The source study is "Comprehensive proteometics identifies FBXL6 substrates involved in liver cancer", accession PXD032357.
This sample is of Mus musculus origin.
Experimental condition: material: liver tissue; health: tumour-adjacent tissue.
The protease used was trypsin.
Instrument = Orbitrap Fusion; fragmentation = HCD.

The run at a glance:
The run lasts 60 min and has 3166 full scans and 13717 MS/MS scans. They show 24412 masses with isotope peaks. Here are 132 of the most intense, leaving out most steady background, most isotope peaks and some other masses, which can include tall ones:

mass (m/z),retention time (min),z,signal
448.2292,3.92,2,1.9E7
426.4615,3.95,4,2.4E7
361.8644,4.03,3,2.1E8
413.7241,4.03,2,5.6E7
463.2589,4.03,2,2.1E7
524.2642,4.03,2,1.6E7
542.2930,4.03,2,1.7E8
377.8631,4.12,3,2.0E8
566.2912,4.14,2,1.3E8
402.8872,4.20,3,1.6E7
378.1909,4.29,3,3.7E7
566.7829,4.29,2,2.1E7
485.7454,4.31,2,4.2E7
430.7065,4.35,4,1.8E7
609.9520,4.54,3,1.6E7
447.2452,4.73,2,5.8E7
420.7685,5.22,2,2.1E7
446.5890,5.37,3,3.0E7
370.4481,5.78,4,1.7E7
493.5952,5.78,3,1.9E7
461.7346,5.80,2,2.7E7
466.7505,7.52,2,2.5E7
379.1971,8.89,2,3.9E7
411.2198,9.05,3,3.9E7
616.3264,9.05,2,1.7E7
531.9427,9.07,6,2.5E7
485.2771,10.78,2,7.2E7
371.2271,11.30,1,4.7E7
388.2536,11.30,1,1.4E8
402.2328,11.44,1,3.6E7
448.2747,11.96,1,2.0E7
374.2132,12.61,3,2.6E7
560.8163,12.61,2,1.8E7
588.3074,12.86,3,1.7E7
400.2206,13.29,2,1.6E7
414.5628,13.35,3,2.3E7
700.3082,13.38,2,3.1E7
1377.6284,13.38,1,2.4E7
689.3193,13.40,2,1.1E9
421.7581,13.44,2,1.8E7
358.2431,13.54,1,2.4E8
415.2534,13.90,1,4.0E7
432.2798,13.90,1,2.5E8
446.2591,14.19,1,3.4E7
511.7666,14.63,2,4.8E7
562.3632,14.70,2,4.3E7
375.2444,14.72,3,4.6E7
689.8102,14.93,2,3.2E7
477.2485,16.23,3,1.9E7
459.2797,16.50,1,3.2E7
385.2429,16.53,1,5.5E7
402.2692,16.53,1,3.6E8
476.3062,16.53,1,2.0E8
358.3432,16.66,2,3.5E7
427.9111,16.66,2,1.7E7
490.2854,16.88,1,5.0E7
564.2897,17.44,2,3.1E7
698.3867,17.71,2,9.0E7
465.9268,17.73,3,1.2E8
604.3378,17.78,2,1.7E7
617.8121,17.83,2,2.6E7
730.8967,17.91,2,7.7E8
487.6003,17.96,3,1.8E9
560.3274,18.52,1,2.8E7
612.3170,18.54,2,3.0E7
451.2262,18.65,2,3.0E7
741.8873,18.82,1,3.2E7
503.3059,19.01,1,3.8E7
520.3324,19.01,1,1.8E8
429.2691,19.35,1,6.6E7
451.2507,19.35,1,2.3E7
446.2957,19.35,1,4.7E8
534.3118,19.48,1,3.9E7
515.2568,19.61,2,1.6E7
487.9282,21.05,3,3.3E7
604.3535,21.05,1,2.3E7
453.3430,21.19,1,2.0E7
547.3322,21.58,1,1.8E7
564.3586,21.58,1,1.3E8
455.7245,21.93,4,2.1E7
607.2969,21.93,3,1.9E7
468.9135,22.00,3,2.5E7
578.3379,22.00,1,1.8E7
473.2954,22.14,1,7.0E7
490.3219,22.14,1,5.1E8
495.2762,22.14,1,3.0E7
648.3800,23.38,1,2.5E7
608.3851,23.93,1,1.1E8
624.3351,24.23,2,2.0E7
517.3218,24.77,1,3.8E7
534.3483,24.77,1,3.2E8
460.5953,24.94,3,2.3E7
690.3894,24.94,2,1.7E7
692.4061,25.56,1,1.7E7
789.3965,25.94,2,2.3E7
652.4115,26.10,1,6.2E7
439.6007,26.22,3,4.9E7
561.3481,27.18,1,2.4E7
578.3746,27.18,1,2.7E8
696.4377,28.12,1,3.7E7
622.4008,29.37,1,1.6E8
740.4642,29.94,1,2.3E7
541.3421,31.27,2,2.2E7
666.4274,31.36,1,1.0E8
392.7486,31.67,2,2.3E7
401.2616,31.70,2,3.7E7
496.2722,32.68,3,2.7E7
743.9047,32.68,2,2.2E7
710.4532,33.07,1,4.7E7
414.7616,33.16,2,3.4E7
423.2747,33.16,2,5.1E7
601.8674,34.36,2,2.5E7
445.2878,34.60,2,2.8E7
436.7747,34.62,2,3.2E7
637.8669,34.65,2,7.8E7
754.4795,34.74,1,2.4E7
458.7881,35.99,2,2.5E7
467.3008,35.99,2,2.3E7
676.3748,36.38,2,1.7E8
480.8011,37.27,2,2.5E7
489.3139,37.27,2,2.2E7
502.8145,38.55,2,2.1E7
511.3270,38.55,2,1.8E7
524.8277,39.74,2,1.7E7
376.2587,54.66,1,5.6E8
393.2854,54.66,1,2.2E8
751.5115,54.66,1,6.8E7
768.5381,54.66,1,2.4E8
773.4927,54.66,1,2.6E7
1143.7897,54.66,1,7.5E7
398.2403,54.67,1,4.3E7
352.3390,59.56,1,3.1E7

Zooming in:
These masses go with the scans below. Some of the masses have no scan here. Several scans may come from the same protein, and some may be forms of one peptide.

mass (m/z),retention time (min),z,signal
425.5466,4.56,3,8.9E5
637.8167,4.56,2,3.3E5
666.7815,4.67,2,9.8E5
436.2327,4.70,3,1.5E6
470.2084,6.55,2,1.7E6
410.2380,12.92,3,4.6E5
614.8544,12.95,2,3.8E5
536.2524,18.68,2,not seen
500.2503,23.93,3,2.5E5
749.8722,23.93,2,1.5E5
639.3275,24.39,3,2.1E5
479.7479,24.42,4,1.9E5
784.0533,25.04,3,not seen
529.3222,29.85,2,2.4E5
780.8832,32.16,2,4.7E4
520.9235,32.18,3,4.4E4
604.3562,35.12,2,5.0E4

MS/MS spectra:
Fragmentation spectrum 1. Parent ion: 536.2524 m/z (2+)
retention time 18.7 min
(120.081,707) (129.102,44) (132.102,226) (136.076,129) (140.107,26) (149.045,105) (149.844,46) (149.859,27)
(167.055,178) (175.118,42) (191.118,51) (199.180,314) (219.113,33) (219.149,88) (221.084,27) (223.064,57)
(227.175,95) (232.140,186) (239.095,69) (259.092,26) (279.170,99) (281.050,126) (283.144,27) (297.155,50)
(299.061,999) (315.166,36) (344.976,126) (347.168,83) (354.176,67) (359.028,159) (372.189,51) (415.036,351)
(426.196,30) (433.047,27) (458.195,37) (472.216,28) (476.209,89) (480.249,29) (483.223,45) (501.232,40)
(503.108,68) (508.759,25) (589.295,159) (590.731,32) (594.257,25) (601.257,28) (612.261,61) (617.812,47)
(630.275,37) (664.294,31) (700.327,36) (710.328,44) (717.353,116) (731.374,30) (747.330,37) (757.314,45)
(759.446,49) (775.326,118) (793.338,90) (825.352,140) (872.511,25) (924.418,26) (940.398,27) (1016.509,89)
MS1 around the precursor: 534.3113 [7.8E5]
Suggested sequence: EK[GG]EEYFI (0.99)
Marked peaks:
y1	132.102
y2	279.170
y5	700.327
b2	372.189
b3	501.232
b4	630.275
b5	793.338
b6	940.398
b2-H2O	354.176
b3-H2O	483.223
b4-H2O	612.261
b5-H2O	775.326
K[GG]EEY internal	664.294
immonium F	120.081
immonium Y	136.076

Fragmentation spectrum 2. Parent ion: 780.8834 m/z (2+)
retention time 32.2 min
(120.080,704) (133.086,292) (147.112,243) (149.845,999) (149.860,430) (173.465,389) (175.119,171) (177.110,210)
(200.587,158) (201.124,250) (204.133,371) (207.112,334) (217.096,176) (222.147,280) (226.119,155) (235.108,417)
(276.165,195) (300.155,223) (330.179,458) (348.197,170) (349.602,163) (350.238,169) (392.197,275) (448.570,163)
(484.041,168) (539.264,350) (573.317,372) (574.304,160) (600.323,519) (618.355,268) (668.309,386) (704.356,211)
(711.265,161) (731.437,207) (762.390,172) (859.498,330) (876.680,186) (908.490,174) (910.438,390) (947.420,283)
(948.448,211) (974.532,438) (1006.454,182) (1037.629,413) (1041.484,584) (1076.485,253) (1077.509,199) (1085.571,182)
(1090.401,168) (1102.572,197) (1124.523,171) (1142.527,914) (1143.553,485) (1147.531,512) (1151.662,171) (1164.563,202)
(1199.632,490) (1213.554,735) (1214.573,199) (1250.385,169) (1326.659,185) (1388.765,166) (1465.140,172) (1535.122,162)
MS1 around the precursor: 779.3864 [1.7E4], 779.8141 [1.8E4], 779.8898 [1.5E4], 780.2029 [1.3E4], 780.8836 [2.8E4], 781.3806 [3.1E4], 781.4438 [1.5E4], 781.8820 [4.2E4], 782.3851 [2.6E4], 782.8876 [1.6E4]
Suggested sequence: FSLATMK[GG]EFGMGK (0.99)
Marked peaks:
y1	147.112
y2	204.133
y4	392.197
y5	539.264
y6	668.309
y7	910.438
y8	1041.484
y9	1142.527
y10	1213.554
y11	1326.659
b2	235.108
b3	348.197
y9-H2O	1124.523
b2-H2O	217.096
b3-H2O	330.179
a2	207.112
immonium F	120.080

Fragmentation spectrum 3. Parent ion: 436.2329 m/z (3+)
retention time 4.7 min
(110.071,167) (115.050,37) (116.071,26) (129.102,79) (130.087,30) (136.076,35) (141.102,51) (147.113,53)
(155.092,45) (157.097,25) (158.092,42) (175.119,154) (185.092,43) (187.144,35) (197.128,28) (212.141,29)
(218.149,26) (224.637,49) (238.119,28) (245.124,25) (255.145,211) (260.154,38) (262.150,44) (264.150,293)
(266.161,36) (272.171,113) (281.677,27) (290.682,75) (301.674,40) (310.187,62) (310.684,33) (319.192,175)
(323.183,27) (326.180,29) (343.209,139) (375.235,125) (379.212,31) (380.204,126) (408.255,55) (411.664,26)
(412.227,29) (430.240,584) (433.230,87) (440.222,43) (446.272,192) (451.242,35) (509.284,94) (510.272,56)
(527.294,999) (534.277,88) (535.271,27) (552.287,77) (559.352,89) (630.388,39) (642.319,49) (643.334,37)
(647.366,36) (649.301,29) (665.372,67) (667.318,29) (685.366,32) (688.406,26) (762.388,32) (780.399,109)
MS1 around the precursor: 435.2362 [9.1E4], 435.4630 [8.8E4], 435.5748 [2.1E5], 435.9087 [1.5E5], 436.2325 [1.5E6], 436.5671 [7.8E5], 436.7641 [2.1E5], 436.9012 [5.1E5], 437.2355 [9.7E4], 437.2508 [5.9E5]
Suggested sequence: HK[GG]ATLDPSAPR (0.99)
Marked peaks:
y1	175.119
y2	272.171
y3	343.209
y4	430.240
y5	527.294
y5^2+	264.150
y6	642.319
b2	380.204
b3	451.242
b4	552.287
b5	665.372
b6	780.399
y1-NH3	158.092
y2-NH3	255.145
y3-NH3	326.180
y4-H2O	412.227
y5-H2O	509.284
y5-NH3	510.272
b3-H2O	433.230
b4-H2O	534.277
b5-H2O	647.366
b6-H2O	762.388
PS-CO internal	157.097
PS internal	185.092
immonium H	110.071

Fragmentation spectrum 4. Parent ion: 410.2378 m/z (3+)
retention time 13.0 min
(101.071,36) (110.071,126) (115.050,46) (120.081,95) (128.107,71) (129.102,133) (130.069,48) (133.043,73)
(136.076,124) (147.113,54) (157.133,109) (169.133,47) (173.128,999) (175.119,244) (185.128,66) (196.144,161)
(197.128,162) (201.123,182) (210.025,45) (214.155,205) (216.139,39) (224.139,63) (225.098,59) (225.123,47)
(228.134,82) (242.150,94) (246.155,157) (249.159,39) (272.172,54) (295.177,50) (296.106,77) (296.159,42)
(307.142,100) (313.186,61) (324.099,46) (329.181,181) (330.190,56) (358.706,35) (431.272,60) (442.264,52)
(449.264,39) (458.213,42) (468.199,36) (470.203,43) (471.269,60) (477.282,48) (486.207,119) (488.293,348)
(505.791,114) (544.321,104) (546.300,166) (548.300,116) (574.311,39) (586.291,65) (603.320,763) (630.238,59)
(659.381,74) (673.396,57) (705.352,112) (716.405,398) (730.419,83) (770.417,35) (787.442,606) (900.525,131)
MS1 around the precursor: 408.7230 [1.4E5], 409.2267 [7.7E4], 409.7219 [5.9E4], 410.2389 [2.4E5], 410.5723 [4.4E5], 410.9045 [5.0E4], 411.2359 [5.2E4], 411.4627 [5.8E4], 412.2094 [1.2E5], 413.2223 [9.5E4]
Suggested sequence: TVQLALDK[GG]AR (0.99)
Marked peaks:
y1	175.119
y2	246.155
y3	488.293
y4	603.320
y5	716.405
y5^2+	358.706
y6	787.442
y7	900.525
b2	201.123
b3	329.181
b4	442.264
y3-NH3	471.269
y4-NH3	586.291
y6-NH3	770.417
y8-H2O^2+	505.791
a2	173.128
LA-CO internal	157.133
LA internal	185.128
QL-CO internal	214.155
VQ internal	228.134
QL internal	242.150
QLA internal	313.186
immonium Q	101.071

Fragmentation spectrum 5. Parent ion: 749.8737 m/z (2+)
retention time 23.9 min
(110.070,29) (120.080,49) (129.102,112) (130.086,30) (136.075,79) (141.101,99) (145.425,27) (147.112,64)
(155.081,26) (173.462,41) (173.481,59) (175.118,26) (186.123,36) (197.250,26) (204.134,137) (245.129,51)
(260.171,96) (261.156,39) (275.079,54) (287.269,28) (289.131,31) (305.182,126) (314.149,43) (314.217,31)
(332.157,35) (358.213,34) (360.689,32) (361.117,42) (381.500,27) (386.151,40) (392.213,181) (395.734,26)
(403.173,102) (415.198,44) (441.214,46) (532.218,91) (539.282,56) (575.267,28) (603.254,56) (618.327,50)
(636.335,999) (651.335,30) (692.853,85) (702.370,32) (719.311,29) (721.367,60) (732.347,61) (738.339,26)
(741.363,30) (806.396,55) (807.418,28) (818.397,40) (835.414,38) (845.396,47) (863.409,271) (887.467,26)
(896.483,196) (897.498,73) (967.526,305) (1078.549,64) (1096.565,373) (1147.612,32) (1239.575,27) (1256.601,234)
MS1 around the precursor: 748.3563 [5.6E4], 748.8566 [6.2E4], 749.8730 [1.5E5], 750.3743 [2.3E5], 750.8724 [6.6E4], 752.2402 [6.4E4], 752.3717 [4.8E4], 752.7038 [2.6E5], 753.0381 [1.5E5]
Suggested sequence: K[GG]C[Carbamidomethyl]EAFLPFSTGK (0.99)
Marked peaks:
y1	147.112
y2	204.134
y3	305.182
y4	392.213
y5	539.282
y6	636.335
y8	896.483
y9	967.526
y10	1096.565
y11	1256.601
b2	403.173
b3	532.218
b4	603.254
b6	863.409
y1-H2O	129.102
y1-NH3	130.086
y2-H2O	186.123
y6-H2O	618.327
y10-H2O	1078.549
y11-NH3	1239.575
b2-NH3	386.151
b6-H2O	845.396
a6	835.414
prec-NH3^2+	741.363
PF internal	245.129
FLP internal	358.213
C[Carbamidomethyl]EA internal	361.117
immonium F	120.080

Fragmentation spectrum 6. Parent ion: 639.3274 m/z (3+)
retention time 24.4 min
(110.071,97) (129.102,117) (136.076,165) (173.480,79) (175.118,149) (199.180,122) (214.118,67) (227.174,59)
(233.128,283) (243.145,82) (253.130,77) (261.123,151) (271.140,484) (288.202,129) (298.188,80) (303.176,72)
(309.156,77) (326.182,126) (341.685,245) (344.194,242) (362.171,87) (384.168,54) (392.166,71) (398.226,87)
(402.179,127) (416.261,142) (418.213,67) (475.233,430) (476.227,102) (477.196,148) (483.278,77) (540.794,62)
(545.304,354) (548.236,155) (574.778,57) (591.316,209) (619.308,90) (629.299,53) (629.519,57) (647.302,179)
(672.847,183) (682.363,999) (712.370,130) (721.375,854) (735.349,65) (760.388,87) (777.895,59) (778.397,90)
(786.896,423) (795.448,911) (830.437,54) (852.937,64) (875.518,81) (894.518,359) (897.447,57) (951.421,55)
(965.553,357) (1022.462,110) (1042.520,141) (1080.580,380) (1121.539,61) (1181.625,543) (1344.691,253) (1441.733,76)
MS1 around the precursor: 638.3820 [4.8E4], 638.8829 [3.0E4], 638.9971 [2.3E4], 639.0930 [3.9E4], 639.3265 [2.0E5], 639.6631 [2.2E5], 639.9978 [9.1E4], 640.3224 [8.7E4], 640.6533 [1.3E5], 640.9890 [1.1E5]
Suggested sequence: TK[GG]MPYTDAVIHEIQR (0.99)
Marked peaks:
y1	175.118
y2	303.176
y3	416.261
y4	545.304
y5	682.363
y5^2+	341.685
y6	795.448
y6^2+	398.226
y7	894.518
y8	965.553
y8^2+	483.278
y9	1080.580
y9^2+	540.794
y10	1181.625
y10^2+	591.316
y11	1344.691
y11^2+	672.847
y12	1441.733
y12^2+	721.375
y13^2+	786.896
b2	344.194
b3	475.233
b5	735.349
b7	951.421
b8	1022.462
b9	1121.539
y12-H2O^2+	712.370
y13-H2O^2+	777.895
b2-H2O	326.182
PY-CO internal	233.128
PY internal	261.123
PYT internal	362.171
MPY internal	392.166
PYTD internal	477.196
PYTDA internal	548.236
PYTDAV internal	647.302
immonium H	110.071
immonium Y	136.076
y13-H2O^2+ 13C	778.397

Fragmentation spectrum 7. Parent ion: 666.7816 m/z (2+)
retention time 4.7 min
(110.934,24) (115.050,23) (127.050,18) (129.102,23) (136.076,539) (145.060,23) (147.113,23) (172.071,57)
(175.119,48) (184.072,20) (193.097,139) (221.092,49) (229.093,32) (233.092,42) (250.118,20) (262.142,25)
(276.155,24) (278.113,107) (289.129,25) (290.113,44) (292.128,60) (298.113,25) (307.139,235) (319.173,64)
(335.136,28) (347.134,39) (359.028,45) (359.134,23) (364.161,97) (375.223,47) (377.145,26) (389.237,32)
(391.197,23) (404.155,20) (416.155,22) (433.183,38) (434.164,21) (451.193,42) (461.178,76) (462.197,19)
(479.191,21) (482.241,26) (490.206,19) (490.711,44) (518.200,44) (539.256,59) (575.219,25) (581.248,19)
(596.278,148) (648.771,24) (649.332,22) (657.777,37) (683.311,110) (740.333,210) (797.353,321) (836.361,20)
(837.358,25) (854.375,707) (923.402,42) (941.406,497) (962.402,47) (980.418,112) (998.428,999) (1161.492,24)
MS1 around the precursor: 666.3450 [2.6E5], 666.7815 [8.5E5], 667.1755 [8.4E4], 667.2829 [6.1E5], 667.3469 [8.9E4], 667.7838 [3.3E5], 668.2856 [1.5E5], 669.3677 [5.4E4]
Suggested sequence: GGGYGSGGGSGGYGSR (0.99)
Marked peaks:
y1	175.119
y3	319.173
y4	482.241
y5	539.256
y6	596.278
y7	683.311
y8	740.333
y9	797.353
y10	854.375
y11	941.406
y12	998.428
y13	1161.492
y13^2+	581.248
b2	115.050
b3	172.071
b4	335.136
b6	479.191
y10-H2O	836.361
y11-H2O	923.402
y11-H2O^2+	462.197
y12-H2O	980.418
y12-H2O^2+	490.711
b6-H2O	461.178
b7-H2O	518.200
b8-H2O	575.219
a4	307.139
a6	451.193
prec-H2O^2+	657.777
GS-H2O internal	127.050
GS internal	145.060
GY-CO internal	193.097
GY internal	221.092
GGY internal	278.113
immonium Y	136.076

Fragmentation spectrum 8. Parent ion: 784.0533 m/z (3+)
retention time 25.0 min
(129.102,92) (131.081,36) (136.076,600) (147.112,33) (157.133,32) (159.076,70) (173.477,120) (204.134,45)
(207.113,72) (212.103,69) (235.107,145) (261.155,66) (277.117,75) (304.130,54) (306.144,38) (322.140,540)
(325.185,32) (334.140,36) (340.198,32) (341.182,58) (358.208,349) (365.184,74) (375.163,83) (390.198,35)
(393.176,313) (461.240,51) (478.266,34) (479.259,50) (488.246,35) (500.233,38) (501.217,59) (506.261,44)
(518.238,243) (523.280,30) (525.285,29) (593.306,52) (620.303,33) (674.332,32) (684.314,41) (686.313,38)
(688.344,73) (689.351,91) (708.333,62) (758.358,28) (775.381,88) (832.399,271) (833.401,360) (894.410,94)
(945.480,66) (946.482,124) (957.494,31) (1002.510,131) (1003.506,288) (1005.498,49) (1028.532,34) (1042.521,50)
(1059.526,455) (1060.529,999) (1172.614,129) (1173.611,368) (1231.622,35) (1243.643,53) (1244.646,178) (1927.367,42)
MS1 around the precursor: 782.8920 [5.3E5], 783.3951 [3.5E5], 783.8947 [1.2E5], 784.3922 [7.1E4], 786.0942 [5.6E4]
Suggested sequence: K[GG]PPIDVYSGAGEKWDNFQGK (0.85)
Marked peaks:
y1	147.112
y2	204.134
y4	479.259
y5	593.306
y6	708.333
y7	894.410
b2	340.198
y1-H2O	129.102
immonium Y	136.076
Probable co-eluting peptide: SAYALGGLGSGIC[Carbamidomethyl]PNK, 2+, precursor 782.89. Ions: b2 159.076, y2 261.155, b3 322.140, y3 358.208, b4 393.176, b5 506.261, y4 518.238, b7 620.303, y6 688.344, y7 775.381, y8 832.399, y9 945.480, y10 1002.510, y11 1059.526, y12 1172.614, y13 1243.643

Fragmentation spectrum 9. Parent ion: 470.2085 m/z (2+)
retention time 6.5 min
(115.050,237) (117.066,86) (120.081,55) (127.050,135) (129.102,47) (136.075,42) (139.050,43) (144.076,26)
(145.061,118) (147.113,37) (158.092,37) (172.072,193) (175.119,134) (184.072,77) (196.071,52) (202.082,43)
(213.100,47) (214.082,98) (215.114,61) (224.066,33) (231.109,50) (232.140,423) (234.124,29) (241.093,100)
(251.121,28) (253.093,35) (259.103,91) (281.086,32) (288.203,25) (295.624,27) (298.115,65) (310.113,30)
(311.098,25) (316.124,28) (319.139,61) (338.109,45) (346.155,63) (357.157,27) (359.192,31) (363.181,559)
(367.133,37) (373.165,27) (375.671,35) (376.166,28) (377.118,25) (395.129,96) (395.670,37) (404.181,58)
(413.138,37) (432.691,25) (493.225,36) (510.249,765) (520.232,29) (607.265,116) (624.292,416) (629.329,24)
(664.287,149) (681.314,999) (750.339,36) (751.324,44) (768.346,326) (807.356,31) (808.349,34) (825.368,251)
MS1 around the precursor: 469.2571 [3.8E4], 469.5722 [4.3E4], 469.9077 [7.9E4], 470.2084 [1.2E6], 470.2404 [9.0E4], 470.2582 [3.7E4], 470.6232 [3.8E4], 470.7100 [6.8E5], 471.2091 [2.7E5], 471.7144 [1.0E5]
Suggested sequence: GGGSGNFMGR (0.99)
Marked peaks:
y1	175.119
y2	232.140
y3	363.181
y4	510.249
y5	624.292
y6	681.314
y7	768.346
y8	825.368
b2	115.050
b3	172.072
b4	259.103
b5	316.124
y1-NH3	158.092
y2-NH3	215.114
y3-NH3	346.155
y4-NH3	493.225
y5-NH3	607.265
y6-NH3	664.287
y7-H2O	750.339
y7-NH3	751.324
y7-H2O^2+	375.671
y7-NH3^2+	376.166
y8-H2O	807.356
y8-H2O^2+	404.181
y9-H2O^2+	432.691
b4-H2O	241.093
b5-H2O	298.115
b6-NH3	413.138
a3	144.076
a4	231.109
GS-CO internal	117.066
GS-H2O internal	127.050
GS internal	145.061
GGS-H2O internal	184.072
GGS internal	202.082
GNF internal	319.139
immonium F	120.081

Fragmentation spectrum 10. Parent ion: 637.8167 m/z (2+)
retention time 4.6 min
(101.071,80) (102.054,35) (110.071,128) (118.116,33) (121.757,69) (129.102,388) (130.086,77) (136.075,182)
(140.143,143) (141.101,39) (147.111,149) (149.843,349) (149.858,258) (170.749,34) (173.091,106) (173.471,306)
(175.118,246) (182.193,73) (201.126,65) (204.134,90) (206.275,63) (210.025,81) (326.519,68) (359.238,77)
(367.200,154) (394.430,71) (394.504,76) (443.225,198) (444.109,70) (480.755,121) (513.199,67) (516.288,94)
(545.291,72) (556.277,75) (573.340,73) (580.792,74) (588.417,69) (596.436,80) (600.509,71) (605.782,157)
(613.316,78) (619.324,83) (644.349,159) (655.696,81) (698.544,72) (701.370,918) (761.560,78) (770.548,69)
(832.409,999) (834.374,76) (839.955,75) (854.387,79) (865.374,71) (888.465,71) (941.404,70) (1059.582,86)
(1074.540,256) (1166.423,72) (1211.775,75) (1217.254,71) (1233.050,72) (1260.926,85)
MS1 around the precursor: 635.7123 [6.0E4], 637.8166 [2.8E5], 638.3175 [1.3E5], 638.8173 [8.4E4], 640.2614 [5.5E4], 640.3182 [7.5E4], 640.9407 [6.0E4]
Suggested sequence: AEK[GG]MGQNLNR (0.99)
Marked peaks:
y1	175.118
y4	516.288
y5	644.349
y6	701.370
y7	832.409
y8	1074.540
b3	443.225
a2	173.091
immonium Q	101.071
immonium E	102.054

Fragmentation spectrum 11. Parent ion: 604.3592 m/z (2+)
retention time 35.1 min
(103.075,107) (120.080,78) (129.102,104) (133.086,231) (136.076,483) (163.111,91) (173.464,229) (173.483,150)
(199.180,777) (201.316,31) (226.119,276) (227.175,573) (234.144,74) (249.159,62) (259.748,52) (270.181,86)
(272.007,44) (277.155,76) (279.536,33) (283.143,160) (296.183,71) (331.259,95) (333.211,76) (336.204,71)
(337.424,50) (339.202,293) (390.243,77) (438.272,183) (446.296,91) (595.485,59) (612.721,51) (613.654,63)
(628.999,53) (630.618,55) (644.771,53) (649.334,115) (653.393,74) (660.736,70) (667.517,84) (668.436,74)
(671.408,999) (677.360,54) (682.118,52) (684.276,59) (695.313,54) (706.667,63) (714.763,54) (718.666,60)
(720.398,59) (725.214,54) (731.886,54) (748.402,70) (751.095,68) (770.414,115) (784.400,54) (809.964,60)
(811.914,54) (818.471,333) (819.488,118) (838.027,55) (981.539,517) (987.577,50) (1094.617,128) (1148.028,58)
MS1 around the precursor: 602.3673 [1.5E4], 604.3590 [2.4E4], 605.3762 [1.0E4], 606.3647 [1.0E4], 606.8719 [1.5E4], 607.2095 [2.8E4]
Suggested sequence: ILYFPQIVSK (0.99)
Marked peaks:
y2	234.144
y3	333.211
y4	446.296
y6	671.408
y6^2+	336.204
y7	818.471
y8	981.539
y9	1094.617
b2	227.175
b3	390.243
y1-H2O	129.102
y6-H2O	653.393
a2	199.180
PQ internal	226.119
LY-CO internal	249.159
LY internal	277.155
PQI internal	339.202
PQIV internal	438.272
immonium F	120.080
immonium Y	136.076

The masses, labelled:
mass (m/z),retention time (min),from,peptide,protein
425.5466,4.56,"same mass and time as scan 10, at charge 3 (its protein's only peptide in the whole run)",AEK[GG]MGQNLNR,Ilk (rests on one peptide)
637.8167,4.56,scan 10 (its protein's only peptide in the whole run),AEK[GG]MGQNLNR,Ilk (rests on one peptide)
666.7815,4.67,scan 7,GGGYGSGGGSGGYGSR,Hnrnpa3
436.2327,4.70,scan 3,HK[GG]ATLDPSAPR,Cyp2b9
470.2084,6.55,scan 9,GGGSGNFMGR,Hnrnpa3
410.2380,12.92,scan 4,TVQLALDK[GG]AR,Abcb11
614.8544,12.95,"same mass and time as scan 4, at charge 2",TVQLALDK[GG]AR,Abcb11
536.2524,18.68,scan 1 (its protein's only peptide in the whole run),EK[GG]EEYFI,Smagp (rests on one peptide)
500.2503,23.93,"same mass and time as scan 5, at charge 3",K[GG]C[Carbamidomethyl]EAFLPFSTGK,Cyp2b9
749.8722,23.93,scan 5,K[GG]C[Carbamidomethyl]EAFLPFSTGK,Cyp2b9
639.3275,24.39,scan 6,TK[GG]MPYTDAVIHEIQR,Cyp2b9 (or a close relative)
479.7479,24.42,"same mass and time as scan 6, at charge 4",TK[GG]MPYTDAVIHEIQR,Cyp2b9 (or a close relative)
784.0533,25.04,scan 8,K[GG]PPIDVYSGAGEKWDNFQGK,Abcb11
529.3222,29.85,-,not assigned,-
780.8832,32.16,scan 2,FSLATMK[GG]EFGMGK,Cyp2b9
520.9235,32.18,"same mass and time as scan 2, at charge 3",FSLATMK[GG]EFGMGK,Cyp2b9
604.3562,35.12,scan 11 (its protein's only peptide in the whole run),ILYFPQIVSK,Isoc2b (rests on one peptide)

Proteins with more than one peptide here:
- Scans 2, 3, 5 and 6: 4 peptides of Cytochrome P450 2B9 (Cyp2b9, P12790). These scans cover residues 127-139, 252-262, 344-358 and 422-433 of its 491 residues. 1 of the peptides could also come from a close relative.
- Scans 4 and 8: 2 peptides of Bile salt export pump (Abcb11, Q9QY30). These scans cover residues 1058-1077 and 1256-1265 of its 1321 residues.
- Scans 7 and 9: 2 peptides of Heterogeneous nuclear ribonucleoprotein A3 (Hnrnpa3, Q8BG05). These scans cover residues 217-226 and 362-377 of its 379 residues.